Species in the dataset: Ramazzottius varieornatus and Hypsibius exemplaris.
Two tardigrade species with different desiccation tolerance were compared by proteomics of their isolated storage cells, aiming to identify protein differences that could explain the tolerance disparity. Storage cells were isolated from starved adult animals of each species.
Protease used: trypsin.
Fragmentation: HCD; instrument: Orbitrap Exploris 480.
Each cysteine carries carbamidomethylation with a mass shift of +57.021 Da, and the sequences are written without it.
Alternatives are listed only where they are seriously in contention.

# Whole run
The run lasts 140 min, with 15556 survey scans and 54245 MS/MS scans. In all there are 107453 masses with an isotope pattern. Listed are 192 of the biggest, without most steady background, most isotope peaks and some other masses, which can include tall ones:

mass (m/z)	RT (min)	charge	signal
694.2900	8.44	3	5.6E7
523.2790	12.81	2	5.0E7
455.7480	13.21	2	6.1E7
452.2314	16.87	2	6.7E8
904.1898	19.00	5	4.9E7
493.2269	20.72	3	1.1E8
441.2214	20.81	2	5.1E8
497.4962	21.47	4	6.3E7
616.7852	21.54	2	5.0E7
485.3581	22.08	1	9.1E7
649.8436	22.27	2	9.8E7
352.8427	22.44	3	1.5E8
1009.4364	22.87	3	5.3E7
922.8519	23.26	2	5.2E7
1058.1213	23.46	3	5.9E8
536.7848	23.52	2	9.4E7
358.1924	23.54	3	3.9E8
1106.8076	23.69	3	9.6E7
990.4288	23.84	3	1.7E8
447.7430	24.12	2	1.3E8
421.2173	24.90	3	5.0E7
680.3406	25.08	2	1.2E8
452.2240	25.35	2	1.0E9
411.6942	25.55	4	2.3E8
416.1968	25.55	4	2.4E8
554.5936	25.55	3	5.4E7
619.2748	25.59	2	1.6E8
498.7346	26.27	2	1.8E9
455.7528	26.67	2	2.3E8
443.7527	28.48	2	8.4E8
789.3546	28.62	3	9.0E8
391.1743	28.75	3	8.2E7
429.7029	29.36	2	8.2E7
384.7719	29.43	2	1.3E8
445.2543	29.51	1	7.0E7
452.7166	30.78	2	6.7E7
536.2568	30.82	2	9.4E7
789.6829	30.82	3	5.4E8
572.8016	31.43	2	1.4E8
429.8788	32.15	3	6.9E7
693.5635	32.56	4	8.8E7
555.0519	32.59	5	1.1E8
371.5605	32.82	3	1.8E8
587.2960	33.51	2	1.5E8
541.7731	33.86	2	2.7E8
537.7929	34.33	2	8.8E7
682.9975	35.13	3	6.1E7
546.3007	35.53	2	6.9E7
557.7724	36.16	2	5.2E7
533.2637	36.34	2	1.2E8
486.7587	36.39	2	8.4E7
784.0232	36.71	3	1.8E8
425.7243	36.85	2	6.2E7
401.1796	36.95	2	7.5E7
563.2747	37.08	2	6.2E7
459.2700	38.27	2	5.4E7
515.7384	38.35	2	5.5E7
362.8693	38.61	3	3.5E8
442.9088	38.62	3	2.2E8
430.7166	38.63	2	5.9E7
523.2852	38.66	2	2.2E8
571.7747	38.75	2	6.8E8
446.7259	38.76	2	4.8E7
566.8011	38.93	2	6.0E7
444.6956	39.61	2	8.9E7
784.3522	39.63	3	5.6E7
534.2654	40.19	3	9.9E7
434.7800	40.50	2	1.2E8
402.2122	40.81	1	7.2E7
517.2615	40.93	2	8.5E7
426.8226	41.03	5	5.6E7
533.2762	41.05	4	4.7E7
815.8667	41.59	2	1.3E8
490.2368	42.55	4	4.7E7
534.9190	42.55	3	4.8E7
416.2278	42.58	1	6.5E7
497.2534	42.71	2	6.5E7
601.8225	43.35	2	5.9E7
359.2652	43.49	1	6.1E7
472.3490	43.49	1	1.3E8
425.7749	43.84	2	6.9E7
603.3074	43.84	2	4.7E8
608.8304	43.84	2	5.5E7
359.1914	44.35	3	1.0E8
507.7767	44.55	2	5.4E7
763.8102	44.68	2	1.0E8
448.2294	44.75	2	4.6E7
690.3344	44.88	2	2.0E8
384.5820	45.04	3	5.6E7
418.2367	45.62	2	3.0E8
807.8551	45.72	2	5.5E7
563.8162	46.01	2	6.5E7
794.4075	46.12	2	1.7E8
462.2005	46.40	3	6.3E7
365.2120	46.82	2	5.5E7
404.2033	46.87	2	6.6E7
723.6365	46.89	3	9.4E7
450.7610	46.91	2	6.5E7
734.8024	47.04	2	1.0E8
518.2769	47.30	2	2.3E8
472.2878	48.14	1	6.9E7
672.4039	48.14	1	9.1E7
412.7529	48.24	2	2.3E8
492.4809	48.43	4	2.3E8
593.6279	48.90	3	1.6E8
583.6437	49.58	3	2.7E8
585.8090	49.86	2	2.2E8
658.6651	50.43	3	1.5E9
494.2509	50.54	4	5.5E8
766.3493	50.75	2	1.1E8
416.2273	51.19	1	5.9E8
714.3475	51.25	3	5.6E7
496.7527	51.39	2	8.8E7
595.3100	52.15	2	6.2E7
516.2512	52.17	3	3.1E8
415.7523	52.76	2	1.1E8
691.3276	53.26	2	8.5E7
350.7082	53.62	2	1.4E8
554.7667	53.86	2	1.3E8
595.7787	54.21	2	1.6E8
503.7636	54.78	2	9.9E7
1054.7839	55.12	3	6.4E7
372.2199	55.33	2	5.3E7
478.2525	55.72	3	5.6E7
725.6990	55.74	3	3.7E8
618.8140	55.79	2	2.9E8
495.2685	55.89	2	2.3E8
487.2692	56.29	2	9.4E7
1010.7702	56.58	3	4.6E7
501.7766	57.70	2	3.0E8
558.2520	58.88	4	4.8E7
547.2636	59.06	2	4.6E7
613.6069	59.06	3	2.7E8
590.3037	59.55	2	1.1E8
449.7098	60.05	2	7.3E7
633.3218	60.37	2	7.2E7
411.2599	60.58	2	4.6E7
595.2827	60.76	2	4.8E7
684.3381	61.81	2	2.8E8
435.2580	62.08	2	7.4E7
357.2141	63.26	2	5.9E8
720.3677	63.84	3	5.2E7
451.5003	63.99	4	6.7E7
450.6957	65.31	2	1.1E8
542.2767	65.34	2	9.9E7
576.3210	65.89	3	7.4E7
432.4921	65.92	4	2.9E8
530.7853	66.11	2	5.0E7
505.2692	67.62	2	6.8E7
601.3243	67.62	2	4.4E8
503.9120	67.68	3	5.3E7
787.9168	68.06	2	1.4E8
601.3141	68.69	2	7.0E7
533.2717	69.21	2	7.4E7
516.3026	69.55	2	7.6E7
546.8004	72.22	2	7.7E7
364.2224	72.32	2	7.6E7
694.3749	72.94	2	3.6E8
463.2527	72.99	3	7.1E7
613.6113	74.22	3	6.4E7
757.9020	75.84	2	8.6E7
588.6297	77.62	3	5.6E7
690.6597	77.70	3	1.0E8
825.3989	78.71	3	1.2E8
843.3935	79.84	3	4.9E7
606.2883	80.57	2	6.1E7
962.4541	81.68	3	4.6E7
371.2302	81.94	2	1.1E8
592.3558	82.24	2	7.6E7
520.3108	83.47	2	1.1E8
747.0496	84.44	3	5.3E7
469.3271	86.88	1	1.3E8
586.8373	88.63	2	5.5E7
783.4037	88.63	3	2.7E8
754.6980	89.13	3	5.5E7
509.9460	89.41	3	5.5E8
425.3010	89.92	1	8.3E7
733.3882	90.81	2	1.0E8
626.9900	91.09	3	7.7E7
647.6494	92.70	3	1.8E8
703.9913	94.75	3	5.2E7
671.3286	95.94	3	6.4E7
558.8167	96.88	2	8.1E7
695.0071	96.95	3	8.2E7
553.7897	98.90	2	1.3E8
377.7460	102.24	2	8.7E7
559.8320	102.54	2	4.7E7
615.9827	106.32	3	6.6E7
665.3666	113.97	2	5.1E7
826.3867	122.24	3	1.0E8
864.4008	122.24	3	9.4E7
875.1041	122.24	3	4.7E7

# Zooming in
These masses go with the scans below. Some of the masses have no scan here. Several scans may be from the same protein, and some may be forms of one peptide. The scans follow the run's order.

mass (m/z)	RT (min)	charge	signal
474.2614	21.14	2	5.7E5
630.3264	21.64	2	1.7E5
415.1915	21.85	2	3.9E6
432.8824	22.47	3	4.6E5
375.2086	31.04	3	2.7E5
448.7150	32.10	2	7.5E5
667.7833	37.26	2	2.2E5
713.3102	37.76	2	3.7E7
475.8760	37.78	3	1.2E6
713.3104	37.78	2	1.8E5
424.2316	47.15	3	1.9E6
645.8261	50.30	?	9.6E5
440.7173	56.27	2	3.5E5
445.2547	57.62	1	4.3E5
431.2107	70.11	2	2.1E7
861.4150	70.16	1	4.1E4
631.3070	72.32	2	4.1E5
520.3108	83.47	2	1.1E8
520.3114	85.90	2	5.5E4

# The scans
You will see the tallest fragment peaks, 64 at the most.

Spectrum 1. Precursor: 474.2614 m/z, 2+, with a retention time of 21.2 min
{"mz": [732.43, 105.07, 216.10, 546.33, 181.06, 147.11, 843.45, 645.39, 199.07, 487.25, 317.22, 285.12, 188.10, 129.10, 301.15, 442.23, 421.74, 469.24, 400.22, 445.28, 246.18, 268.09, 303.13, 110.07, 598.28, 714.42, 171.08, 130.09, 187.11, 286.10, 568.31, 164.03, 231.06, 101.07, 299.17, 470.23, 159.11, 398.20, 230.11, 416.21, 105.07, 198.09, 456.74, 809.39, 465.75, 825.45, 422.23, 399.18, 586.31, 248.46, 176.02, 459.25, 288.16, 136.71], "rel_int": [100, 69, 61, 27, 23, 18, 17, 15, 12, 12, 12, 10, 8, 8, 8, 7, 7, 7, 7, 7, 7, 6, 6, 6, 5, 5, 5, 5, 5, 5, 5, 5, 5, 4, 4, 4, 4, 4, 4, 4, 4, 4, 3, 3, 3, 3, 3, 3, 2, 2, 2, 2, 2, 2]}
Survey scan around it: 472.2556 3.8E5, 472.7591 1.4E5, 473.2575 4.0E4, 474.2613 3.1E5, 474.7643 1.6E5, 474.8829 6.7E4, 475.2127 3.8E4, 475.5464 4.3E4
Ranking:
1. SQSVTQAVK - firm
Protein: Ubiquitin carboxyl-terminal hydrolase (RvY_12921-1, A0A1D1VRI4)
Fragment ions: {"Imm-Q": 101.07, "y(1)-H2O+": 129.10, "y(1)-NH3+": 130.09, "y(1)+": 147.11, "int(SV-CO)": 159.11, "int(SV)": 187.11, "a(2)+": 188.10, "b(2)-H2O+": 198.09, "b(2)-NH3+": 199.07, "b(2)+": 216.10, "int(TQ)": 230.11, "y(2)+": 246.18, "b(3)-H2O+": 285.12, "b(3)-NH3+": 286.10, "int(QAV)": 299.17, "int(TQA)": 301.15, "b(3)+": 303.13, "y(3)+": 317.22, "int(QSVT)": 416.21, "y(8)-H2O++": 421.74, "y(8)-NH3++": 422.23, "y(4)+": 445.28, "parent-NH3++": 465.75, "y(5)+": 546.33, "y(6)+": 645.39, "y(7)-H2O+": 714.42, "y(7)+": 732.43, "y(8)-NH3+": 843.45}

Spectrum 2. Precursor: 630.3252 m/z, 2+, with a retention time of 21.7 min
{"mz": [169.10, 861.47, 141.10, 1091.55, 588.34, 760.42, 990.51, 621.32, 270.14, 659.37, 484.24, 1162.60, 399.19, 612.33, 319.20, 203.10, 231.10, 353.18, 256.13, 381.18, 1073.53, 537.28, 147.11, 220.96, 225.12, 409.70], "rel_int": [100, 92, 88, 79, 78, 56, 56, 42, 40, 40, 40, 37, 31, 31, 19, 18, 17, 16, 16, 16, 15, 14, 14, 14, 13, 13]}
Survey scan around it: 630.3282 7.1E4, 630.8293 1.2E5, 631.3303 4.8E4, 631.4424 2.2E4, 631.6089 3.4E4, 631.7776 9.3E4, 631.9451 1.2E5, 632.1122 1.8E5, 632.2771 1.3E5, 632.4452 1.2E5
Ranking:
1. PATETTAPATTAK - firm
Protein: Ubiquitin carboxyl-terminal hydrolase (RvY_12921-1, A0A1D1VRI4)
Fragment ions: {"a(2)+": 141.10, "y(1)+": 147.11, "b(2)+": 169.10, "int(TT)": 203.10, "int(TE)": 231.10, "b(3)+": 270.14, "y(3)+": 319.20, "b(4)-H2O+": 381.18, "b(4)+": 399.19, "y(11)-H2O++": 537.28, "y(6)+": 588.34, "parent-H2O++": 621.32, "y(7)+": 659.37, "y(8)+": 760.42, "y(9)+": 861.47, "y(10)+": 990.51, "y(11)+": 1091.55, "y(12)+": 1162.60}

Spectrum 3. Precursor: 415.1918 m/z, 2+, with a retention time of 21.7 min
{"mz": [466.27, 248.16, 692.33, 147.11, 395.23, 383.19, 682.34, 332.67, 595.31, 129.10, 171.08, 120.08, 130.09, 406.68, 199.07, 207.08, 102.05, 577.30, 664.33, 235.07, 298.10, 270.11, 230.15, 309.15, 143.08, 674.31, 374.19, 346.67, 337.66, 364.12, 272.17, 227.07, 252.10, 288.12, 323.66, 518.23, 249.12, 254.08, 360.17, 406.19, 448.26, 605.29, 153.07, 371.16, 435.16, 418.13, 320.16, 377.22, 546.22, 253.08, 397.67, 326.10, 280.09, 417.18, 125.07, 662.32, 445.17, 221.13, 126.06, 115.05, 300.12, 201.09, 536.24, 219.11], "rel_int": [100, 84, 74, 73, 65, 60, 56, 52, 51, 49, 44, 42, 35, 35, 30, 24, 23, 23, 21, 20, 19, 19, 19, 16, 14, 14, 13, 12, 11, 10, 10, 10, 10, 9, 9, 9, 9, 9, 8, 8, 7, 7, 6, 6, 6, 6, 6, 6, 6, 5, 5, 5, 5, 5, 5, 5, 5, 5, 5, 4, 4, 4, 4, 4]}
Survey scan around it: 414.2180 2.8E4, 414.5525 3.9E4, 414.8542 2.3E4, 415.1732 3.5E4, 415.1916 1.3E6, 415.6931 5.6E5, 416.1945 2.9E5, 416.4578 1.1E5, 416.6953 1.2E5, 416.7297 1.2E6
Ranking:
1. M(+15.99)SEAFTK - firm
Protein: Carboxylic ester hydrolase (RvY_03940-1, A0A1D1UT99)
Fragment ions: {"Imm-E": 102.05, "Imm-F": 120.08, "y(1)-H2O+": 129.10, "y(1)-NH3+": 130.09, "y(1)+": 147.11, "b(2)-CH4SO+": 171.08, "int(EA)": 201.09, "a(2)+": 207.08, "int(AF)": 219.11, "int(FT-CO)": 221.13, "y(2)-H2O+": 230.15, "b(2)+": 235.07, "y(2)+": 248.16, "int(FT)": 249.12, "int(SEA-H2O)": 270.11, "int(SEA)": 288.12, "b(3)-CH4SO+": 300.12, "int(AFT)": 320.16, "y(6)-H2O++": 332.67, "b(3)+": 364.12, "b(4)-CH4SO+": 371.16, "y(3)-H2O+": 377.22, "parent-CH4SO++": 383.19, "y(3)+": 395.23, "parent-H2O++": 406.19, "parent-NH3++": 406.68, "b(4)+": 435.16, "y(4)-H2O+": 448.26, "y(4)+": 466.27, "b(5)-CH4SO+": 518.23, "y(5)-H2O+": 577.30, "y(5)+": 595.31, "y(6)-H2O+": 664.33, "y(6)+": 682.34}

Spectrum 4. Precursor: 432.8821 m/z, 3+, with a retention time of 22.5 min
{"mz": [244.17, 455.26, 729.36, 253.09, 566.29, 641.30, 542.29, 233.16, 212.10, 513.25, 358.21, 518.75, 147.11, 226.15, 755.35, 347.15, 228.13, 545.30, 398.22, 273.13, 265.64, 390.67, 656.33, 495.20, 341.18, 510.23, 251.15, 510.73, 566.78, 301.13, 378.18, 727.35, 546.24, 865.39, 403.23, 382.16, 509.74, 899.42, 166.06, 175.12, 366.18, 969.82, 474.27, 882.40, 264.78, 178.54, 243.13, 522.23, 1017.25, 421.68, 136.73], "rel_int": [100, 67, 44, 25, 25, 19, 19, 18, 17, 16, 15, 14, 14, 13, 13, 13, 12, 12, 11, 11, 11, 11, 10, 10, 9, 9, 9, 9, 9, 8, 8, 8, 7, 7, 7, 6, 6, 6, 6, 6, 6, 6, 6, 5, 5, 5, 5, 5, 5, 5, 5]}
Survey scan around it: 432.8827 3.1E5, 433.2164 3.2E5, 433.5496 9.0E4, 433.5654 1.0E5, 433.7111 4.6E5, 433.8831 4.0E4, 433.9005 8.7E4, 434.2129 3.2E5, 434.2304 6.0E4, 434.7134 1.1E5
Ranking:
1. FIHDQNSPNPK - firm
Protein: Citrate transport protein (BV898_01024, A0A1W0XCY2, Hypsibius exemplaris)
Fragment ions: {"y(1)+": 147.11, "int(PN)": 212.10, "y(2)-H2O+": 226.15, "y(4)++": 228.13, "a(2)+": 233.16, "y(2)+": 244.17, "int(IH)": 251.15, "int(HD)": 253.09, "y(3)-NH3+": 341.18, "y(3)+": 358.21, "b(6)++": 378.18, "b(3)+": 398.22, "y(4)+": 455.26, "int(HDQN)": 495.20, "y(9)-H2O++": 509.74, "y(9)-NH3++": 510.23, "b(4)+": 513.25, "y(9)++": 518.75, "y(5)+": 542.29, "y(10)-NH3++": 566.78, "b(5)+": 641.30, "a(6)+": 727.35, "b(6)+": 755.35, "y(8)-NH3+": 882.40, "y(8)+": 899.42}

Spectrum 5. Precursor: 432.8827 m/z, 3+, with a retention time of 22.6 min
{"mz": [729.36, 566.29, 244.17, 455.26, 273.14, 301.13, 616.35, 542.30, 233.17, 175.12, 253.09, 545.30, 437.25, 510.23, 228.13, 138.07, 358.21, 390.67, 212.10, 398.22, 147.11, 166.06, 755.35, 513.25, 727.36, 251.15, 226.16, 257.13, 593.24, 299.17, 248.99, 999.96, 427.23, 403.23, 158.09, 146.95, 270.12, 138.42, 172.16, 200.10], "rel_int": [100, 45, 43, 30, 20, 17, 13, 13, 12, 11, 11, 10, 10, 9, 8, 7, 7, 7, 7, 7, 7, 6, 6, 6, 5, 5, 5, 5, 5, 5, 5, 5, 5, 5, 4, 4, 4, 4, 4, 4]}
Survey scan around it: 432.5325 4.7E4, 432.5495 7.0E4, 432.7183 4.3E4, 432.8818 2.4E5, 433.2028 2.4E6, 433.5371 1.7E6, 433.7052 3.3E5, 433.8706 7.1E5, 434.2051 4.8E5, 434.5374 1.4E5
Same precursor as scan 4 and at about the same time. Shared peaks include that scan's b(4)+, b(6)+, y(1)+, y(2)+, y(3)+, y(4)+, y(4)++ and y(5)+.
Ranking:
1. FIHDQNSPNPK - firm
Protein: Citrate transport protein (BV898_01024, A0A1W0XCY2, Hypsibius exemplaris)
Fragment ions: {"y(1)+": 147.11, "y(2)-H2O+": 226.16, "y(4)++": 228.13, "a(2)+": 233.17, "y(2)+": 244.17, "b(4)++": 257.13, "y(3)+": 358.21, "b(3)+": 398.22, "y(4)-H2O+": 437.25, "y(4)+": 455.26, "y(9)-NH3++": 510.23, "b(4)+": 513.25, "y(5)+": 542.30, "b(6)+": 755.35}

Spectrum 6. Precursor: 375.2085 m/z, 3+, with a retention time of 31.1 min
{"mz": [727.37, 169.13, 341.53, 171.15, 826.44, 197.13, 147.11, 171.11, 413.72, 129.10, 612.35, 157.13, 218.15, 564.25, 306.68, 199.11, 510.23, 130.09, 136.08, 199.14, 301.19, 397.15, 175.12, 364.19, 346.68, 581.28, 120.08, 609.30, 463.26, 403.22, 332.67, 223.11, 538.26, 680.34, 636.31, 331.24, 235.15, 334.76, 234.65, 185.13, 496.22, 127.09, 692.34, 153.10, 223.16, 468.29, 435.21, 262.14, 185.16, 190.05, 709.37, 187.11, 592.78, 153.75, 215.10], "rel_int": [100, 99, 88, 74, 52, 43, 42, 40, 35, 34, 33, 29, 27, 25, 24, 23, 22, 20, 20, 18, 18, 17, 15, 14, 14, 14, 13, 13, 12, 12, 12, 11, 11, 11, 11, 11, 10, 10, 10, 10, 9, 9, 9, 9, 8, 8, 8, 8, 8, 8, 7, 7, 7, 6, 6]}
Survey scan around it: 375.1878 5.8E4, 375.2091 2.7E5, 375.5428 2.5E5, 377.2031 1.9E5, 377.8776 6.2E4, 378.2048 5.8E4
Ranking:
1. TPVVDGSHIAK - firm
Protein: Carboxylic ester hydrolase (RvY_03940-1, A0A1D1UT99)
Fragment ions: {"y(1)-H2O+": 129.10, "y(1)-NH3+": 130.09, "y(1)+": 147.11, "a(2)+": 171.11, "b(2)+": 199.11, "y(2)+": 218.15, "y(4)++": 234.65, "y(6)++": 306.68, "y(3)+": 331.24, "y(10)+++": 341.53, "y(7)++": 364.19, "int(DGSH)": 397.15, "y(8)++": 413.72, "y(9)++": 463.26, "y(4)+": 468.29, "y(6)+": 612.35, "y(7)-H2O+": 709.37, "y(7)+": 727.37, "y(8)+": 826.44}

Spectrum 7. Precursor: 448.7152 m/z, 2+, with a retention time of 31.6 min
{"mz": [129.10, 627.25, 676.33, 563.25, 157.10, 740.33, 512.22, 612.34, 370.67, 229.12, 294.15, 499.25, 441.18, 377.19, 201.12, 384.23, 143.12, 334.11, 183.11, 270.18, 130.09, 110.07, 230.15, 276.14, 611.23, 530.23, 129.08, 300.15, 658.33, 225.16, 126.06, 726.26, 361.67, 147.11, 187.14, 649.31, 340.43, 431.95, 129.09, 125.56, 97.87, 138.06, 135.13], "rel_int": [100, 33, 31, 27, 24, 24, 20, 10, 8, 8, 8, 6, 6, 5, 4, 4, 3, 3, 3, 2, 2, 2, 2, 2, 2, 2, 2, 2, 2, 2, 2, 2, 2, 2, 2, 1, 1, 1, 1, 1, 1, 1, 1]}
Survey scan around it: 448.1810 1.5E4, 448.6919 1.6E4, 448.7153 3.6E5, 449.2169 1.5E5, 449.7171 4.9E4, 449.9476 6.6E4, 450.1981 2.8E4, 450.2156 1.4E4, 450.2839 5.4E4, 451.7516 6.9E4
Ranking:
1. GVLDAM(+15.99)M(+15.99)K - firm
Protein: Carboxylic ester hydrolase (RvY_03940-1, A0A1D1UT99)
Fragment ions: {"a(2)+": 129.10, "y(1)-NH3+": 130.09, "y(1)+": 147.11, "b(2)+": 157.10, "int(LD-CO)": 201.12, "int(LD)": 229.12, "y(2)-CH4SO+": 230.15, "b(3)+": 270.18, "y(2)-H2O+": 276.14, "y(2)+": 294.15, "int(LDA)": 300.15, "int(DAM(+15.99))": 334.11, "y(6)-H2O++": 361.67, "y(6)++": 370.67, "y(3)-CH4SO+": 377.19, "y(3)+": 441.18, "y(4)+": 512.22, "y(5)-CH4SO+": 563.25, "y(5)+": 627.25, "y(6)-CH4SO+": 676.33, "y(6)+": 740.33}

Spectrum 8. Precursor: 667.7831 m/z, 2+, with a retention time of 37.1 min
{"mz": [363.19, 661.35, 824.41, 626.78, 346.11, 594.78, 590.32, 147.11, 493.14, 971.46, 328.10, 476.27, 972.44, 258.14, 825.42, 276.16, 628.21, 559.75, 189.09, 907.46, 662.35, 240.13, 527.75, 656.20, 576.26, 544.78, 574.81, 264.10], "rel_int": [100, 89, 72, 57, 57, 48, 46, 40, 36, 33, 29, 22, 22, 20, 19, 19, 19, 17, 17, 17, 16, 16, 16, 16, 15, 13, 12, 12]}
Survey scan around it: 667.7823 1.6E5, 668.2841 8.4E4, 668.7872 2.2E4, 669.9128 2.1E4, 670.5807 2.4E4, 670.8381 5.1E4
Ranking:
1. ESM(+15.99)M(+15.99)YANISEK - firm
Protein: Carboxylic ester hydrolase (RvY_03940-1, A0A1D1UT99)
Fragment ions: {"y(1)+": 147.11, "a(2)+": 189.09, "y(2)-H2O+": 258.14, "y(2)+": 276.16, "b(3)-H2O+": 346.11, "y(3)+": 363.19, "y(4)+": 476.27, "b(4)-H2O+": 493.14, "y(9)++": 559.75, "y(5)+": 590.32, "b(5)-H2O+": 656.20, "y(6)+": 661.35, "y(7)+": 824.41, "y(8)-CH4SO+": 907.46, "y(8)+": 971.46}

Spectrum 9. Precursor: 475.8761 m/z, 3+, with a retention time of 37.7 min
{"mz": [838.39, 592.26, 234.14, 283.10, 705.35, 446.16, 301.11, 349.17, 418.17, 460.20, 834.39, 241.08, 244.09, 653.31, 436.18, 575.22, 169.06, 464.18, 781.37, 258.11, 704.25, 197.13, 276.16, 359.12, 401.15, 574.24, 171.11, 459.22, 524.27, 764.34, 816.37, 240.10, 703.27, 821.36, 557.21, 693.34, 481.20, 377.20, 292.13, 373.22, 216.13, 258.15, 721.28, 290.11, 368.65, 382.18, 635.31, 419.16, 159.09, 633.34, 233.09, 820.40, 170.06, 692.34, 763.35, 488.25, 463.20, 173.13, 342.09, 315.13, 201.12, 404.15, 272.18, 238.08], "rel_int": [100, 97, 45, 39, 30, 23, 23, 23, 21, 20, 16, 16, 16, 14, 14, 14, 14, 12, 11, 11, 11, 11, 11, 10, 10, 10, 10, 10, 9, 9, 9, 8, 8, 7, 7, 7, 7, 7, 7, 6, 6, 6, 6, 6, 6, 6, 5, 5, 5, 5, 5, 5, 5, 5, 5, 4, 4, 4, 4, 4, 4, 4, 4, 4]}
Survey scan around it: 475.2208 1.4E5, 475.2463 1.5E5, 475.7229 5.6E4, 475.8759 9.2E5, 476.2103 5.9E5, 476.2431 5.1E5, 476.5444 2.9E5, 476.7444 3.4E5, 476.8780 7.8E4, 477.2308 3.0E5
Ranking:
1. EGNYQEIDQDSK - firm
Protein: Carboxylic ester hydrolase (RvY_03940-1, A0A1D1UT99)
Fragment ions: {"b(2)-H2O+": 169.06, "y(2)-H2O+": 216.13, "y(2)+": 234.14, "int(QE-H2O)": 240.10, "int(DQ)": 244.09, "int(QE)": 258.11, "b(3)-H2O+": 283.10, "int(YQ)": 292.13, "b(3)+": 301.11, "y(3)+": 349.17, "int(DQD)": 359.12, "a(4)+": 436.18, "b(4)-H2O+": 446.16, "y(4)-H2O+": 459.22, "y(4)-NH3+": 460.20, "int(GNYQ)": 463.20, "b(4)+": 464.18, "y(5)+": 592.26, "b(6)-H2O+": 703.27, "b(6)-NH3+": 704.25, "y(6)+": 705.35, "b(6)+": 721.28, "y(7)-H2O+": 816.37, "y(7)+": 834.39}

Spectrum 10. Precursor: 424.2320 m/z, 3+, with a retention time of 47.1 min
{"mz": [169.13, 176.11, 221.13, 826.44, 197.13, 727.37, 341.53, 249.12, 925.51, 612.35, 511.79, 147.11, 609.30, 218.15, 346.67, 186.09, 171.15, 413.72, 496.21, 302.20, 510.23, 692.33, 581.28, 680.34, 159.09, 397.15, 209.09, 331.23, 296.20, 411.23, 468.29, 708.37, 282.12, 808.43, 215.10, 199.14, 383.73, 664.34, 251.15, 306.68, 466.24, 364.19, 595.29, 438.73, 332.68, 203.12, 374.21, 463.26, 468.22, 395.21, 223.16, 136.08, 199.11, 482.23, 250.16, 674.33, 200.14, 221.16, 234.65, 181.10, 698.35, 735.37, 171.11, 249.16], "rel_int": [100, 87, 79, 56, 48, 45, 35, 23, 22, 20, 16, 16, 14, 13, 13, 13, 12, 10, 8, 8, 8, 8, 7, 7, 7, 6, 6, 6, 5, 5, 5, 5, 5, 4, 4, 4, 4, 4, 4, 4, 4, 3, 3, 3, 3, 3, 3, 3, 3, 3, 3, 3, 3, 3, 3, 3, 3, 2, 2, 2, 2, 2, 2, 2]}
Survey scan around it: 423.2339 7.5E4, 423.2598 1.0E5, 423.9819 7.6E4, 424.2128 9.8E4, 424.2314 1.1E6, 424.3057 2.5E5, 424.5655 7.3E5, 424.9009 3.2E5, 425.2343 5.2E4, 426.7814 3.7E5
Against scan 6, this peptide measures about 147.07 Da heavier. Shared peaks include that scan's y(6)+, y(6)++, y(7)+, y(7)++, y(8)+, y(8)++, y(9)++ and y(10)+++.
Ranking:
1. FTPVVDGSHIAK - firm
Protein: Carboxylic ester hydrolase (RvY_03940-1, A0A1D1UT99)
Fragment ions: {"y(1)+": 147.11, "int(PV-CO)": 169.13, "int(TP-CO)": 171.11, "int(VV-CO)": 171.15, "int(TP-H2O)": 181.10, "int(PV)": 197.13, "int(TP)": 199.11, "int(VV)": 199.14, "y(2)-H2O+": 200.14, "int(VD)": 215.10, "y(2)+": 218.15, "a(2)+": 221.13, "int(HI-CO)": 223.16, "y(4)++": 234.65, "b(2)+": 249.12, "int(HI)": 251.15, "int(GSH)": 282.12, "int(PVV)": 296.20, "y(6)++": 306.68, "y(3)+": 331.23, "y(10)+++": 341.53, "y(7)++": 364.19, "int(GSHI)": 395.21, "int(DGSH)": 397.15, "int(PVVD)": 411.23, "y(8)++": 413.72, "y(9)++": 463.26, "y(4)+": 468.29, "y(10)++": 511.79, "y(6)+": 612.35, "b(7)-H2O+": 698.35, "y(7)+": 727.37, "y(8)-H2O+": 808.43, "y(8)+": 826.44, "y(9)+": 925.51}

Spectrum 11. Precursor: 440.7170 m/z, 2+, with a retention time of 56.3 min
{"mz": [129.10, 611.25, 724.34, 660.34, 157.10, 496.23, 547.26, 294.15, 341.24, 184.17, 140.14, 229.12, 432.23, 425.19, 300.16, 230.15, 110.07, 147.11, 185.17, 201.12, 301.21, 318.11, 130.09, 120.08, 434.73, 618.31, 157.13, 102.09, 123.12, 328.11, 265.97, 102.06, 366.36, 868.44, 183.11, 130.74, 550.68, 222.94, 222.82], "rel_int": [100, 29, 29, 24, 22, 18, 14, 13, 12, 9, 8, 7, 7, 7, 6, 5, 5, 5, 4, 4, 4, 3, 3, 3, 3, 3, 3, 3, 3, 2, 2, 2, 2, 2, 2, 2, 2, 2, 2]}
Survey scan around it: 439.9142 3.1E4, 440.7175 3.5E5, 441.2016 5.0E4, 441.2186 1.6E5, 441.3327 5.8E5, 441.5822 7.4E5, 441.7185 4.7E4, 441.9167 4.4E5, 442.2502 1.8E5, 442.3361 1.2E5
Relative to scan 7, the neutral mass is about 16.00 Da lighter. Recurring here: that scan's b(2)+, y(1)+ and y(2)+. Moved by the same mass: that scan's y(3)+ to 425.19, y(4)+ to 496.23, y(5)+ to 611.25, y(6)+ to 724.34.
Ranking:
1. GVLDAMM(+15.99)K - good
Protein: Carboxylic ester hydrolase (RvY_03940-1, A0A1D1UT99)
Fragment ions: {"a(2)+": 129.10, "y(1)-NH3+": 130.09, "y(1)+": 147.11, "b(2)+": 157.10, "int(LD-CO)": 201.12, "int(LD)": 229.12, "y(2)-CH4SO+": 230.15, "y(2)+": 294.15, "int(LDA)": 300.16, "int(DAM)": 318.11, "y(3)+": 425.19, "y(4)-CH4SO+": 432.23, "y(4)+": 496.23, "y(5)-CH4SO+": 547.26, "y(5)+": 611.25, "y(6)-CH4SO+": 660.34, "y(6)+": 724.34}

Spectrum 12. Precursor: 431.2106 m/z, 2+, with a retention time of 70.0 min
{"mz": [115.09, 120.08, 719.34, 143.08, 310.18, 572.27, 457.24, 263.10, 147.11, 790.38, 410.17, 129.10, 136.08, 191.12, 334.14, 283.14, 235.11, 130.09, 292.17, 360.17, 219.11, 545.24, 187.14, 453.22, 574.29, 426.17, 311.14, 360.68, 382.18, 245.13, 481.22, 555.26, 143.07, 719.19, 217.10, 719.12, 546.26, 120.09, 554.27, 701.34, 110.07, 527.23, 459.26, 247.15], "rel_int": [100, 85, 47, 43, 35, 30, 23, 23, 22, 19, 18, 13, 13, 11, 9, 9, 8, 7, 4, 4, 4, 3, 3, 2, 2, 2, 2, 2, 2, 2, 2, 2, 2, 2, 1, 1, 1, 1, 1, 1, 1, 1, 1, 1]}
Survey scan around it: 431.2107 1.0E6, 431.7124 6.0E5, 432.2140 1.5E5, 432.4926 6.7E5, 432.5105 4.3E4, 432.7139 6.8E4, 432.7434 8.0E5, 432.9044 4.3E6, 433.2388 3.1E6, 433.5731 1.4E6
Ranking:
1. AAFDFYK - firm
Protein: Carboxylic ester hydrolase (RvY_03940-1, A0A1D1UT99)
Fragment ions: {"a(2)+": 115.09, "Imm-F": 120.08, "y(1)-H2O+": 129.10, "y(1)-NH3+": 130.09, "Imm-Y": 136.08, "b(2)+": 143.08, "y(1)+": 147.11, "int(AF-CO)": 191.12, "int(AF)": 219.11, "int(FD-CO)": 235.11, "int(FD)": 263.10, "int(FY-CO)": 283.14, "y(2)-H2O+": 292.17, "y(2)+": 310.18, "int(FY)": 311.14, "int(AFD)": 334.14, "y(5)++": 360.17, "int(FDF)": 410.17, "y(3)+": 457.24, "y(4)+": 572.27, "y(5)+": 719.34, "y(6)+": 790.38}

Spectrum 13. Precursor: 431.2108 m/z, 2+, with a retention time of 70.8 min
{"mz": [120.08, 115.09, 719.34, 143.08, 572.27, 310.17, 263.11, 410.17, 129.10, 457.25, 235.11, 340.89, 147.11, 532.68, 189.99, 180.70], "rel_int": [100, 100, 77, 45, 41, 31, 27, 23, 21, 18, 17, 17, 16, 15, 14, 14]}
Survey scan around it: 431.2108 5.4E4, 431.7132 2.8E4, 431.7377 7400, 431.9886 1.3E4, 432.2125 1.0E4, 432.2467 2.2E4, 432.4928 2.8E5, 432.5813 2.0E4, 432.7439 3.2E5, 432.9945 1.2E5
The same precursor as scan 12. The peaks in common include scan 12's b(2)+, y(1)+, y(2)+, y(3)+, y(4)+ and y(5)+.
Ranking:
1. AAFDFYK - firm
Protein: Carboxylic ester hydrolase (RvY_03940-1, A0A1D1UT99)
Fragment ions: {"a(2)+": 115.09, "Imm-F": 120.08, "y(1)-H2O+": 129.10, "b(2)+": 143.08, "y(1)+": 147.11, "int(FD-CO)": 235.11, "int(FD)": 263.11, "y(2)+": 310.17, "int(FDF)": 410.17, "y(3)+": 457.25, "y(4)+": 572.27, "y(5)+": 719.34}

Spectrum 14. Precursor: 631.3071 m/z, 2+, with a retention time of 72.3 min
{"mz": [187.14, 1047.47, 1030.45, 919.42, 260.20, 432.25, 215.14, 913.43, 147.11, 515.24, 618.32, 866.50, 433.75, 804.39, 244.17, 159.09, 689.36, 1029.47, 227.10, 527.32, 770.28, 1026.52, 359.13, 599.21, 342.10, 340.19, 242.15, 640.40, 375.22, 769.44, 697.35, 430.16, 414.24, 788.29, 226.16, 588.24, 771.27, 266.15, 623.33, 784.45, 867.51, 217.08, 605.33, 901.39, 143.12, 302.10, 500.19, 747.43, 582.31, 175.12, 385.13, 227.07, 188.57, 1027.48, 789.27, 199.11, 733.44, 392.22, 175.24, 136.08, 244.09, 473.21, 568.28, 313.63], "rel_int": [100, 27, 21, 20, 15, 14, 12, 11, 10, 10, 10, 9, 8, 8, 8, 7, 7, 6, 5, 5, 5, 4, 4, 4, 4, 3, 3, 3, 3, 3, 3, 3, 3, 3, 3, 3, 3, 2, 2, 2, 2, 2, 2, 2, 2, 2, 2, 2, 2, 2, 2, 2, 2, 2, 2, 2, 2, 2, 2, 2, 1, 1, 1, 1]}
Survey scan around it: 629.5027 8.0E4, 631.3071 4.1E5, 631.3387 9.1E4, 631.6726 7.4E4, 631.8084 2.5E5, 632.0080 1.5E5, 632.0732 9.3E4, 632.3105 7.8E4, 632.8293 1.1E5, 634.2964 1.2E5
Ranking:
1. TIQDDAWGDIK - firm
Protein: Ubiquitin carboxyl-terminal hydrolase (RvY_12921-1, A0A1D1VRI4)
Fragment ions: {"y(1)+": 147.11, "Imm-W": 159.09, "a(2)+": 187.14, "b(2)+": 215.14, "int(IQ)": 242.15, "int(QD)": 244.09, "y(2)+": 260.20, "int(DDA)": 302.10, "int(WGD)": 359.13, "y(3)+": 375.22, "y(4)-H2O+": 414.24, "y(4)+": 432.25, "y(9)-H2O++": 515.24, "y(5)+": 618.32, "y(6)+": 689.36, "y(7)+": 804.39, "y(8)+": 919.42, "y(9)-H2O+": 1029.47, "y(9)-NH3+": 1030.45, "y(9)+": 1047.47}

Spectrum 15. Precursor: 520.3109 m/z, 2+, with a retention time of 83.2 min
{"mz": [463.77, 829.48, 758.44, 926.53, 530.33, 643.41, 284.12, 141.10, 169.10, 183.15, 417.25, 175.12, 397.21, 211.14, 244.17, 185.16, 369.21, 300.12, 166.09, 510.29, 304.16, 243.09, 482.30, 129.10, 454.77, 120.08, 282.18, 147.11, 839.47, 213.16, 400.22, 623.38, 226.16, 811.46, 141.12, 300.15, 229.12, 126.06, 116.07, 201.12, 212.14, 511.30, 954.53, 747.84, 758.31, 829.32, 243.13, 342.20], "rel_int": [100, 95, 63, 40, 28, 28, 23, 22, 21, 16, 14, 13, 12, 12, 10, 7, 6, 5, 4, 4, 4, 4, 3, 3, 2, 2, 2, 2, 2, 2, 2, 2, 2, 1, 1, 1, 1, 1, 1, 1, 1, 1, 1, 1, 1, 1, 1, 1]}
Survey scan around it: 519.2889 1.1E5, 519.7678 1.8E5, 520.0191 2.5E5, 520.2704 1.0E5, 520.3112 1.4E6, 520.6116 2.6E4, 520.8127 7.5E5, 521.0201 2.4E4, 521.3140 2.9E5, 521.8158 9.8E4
Ranking:
1. LPADILLER - firm
Protein: Carboxylic ester hydrolase (RvY_03940-1, A0A1D1UT99)
Fragment ions: {"int(PA-CO)": 141.10, "int(PA)": 169.10, "y(1)+": 175.12, "a(2)+": 183.15, "int(DI-CO)": 201.12, "b(2)+": 211.14, "int(DI)": 229.12, "int(LE)": 243.13, "b(3)+": 282.18, "int(PAD)": 284.12, "y(2)+": 304.16, "int(DIL)": 342.20, "a(4)+": 369.21, "b(4)+": 397.21, "y(3)-NH3+": 400.22, "y(3)+": 417.25, "y(8)-H2O++": 454.77, "y(8)++": 463.77, "a(5)+": 482.30, "b(5)+": 510.29, "parent-H2O++": 511.30, "y(4)+": 530.33, "b(6)+": 623.38, "y(5)+": 643.41, "y(6)+": 758.44, "y(7)-H2O+": 811.46, "y(7)+": 829.48, "y(8)+": 926.53}

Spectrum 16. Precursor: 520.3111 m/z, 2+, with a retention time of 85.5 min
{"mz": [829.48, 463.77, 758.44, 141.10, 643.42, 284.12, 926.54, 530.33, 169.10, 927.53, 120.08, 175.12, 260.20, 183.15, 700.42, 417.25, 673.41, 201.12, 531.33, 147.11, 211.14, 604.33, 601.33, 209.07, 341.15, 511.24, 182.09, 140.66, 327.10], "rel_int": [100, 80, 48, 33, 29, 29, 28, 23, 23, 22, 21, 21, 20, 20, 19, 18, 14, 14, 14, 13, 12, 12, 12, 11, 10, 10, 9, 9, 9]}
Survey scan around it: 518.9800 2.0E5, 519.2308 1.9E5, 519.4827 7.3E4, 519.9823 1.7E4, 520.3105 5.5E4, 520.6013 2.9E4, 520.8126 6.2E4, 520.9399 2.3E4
Same precursor as scan 15, but 2 min later. Shared peaks include that scan's b(2)+, y(1)+, y(3)+, y(4)+, y(5)+, y(6)+, y(7)+ and y(8)++.
Ranking:
1. LPADILLER - firm
Protein: Carboxylic ester hydrolase (RvY_03940-1, A0A1D1UT99)
Fragment ions: {"int(PA-CO)": 141.10, "int(PA)": 169.10, "y(1)+": 175.12, "a(2)+": 183.15, "b(2)+": 211.14, "int(PAD)": 284.12, "y(3)+": 417.25, "y(8)++": 463.77, "y(4)+": 530.33, "y(5)+": 643.42, "y(6)+": 758.44, "y(7)+": 829.48}

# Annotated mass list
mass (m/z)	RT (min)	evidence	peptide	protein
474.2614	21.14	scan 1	SQSVTQAVK	Ubiquitin carboxyl-terminal hydrolase (A0A1D1VRI4)
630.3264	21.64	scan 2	PATETTAPATTAK	Ubiquitin carboxyl-terminal hydrolase (A0A1D1VRI4)
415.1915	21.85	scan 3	M(+15.99)SEAFTK	Carboxylic ester hydrolase (A0A1D1UT99)
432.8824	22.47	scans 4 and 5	FIHDQNSPNPK	Citrate transport protein (A0A1W0XCY2)
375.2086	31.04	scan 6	TPVVDGSHIAK	Carboxylic ester hydrolase (A0A1D1UT99)
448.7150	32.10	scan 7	GVLDAM(+15.99)M(+15.99)K	Carboxylic ester hydrolase (A0A1D1UT99)
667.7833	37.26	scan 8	ESM(+15.99)M(+15.99)YANISEK	Carboxylic ester hydrolase (A0A1D1UT99)
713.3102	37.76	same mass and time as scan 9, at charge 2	EGNYQEIDQDSK	Carboxylic ester hydrolase (A0A1D1UT99)
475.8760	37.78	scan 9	EGNYQEIDQDSK	Carboxylic ester hydrolase (A0A1D1UT99)
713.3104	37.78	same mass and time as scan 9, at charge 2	EGNYQEIDQDSK	Carboxylic ester hydrolase (A0A1D1UT99)
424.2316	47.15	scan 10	FTPVVDGSHIAK	Carboxylic ester hydrolase (A0A1D1UT99)
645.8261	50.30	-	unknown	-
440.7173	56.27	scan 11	GVLDAMM(+15.99)K	Carboxylic ester hydrolase (A0A1D1UT99)
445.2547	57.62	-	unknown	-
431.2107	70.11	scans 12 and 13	AAFDFYK	Carboxylic ester hydrolase (A0A1D1UT99)
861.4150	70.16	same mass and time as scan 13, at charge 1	AAFDFYK	Carboxylic ester hydrolase (A0A1D1UT99)
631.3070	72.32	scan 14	TIQDDAWGDIK	Ubiquitin carboxyl-terminal hydrolase (A0A1D1VRI4)
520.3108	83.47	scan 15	LPADILLER	Carboxylic ester hydrolase (A0A1D1UT99)
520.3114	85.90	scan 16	LPADILLER	Carboxylic ester hydrolase (A0A1D1UT99)

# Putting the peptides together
- Scans 1, 2 and 14: 3 peptides of Ubiquitin carboxyl-terminal hydrolase (RvY_12921-1, A0A1D1VRI4). These scans cover residues 52-62, 152-160 and 477-489 of its 498 residues.
- Scans 3, 6, 7, 8, 9, 10, 11, 12, 13, 15 and 16: 8 peptides of Carboxylic ester hydrolase (RvY_03940-1, A0A1D1UT99). These scans cover residues 304-324, 398-404, 434-444, 474-481, 484-490 and 513-524 of its 547 residues.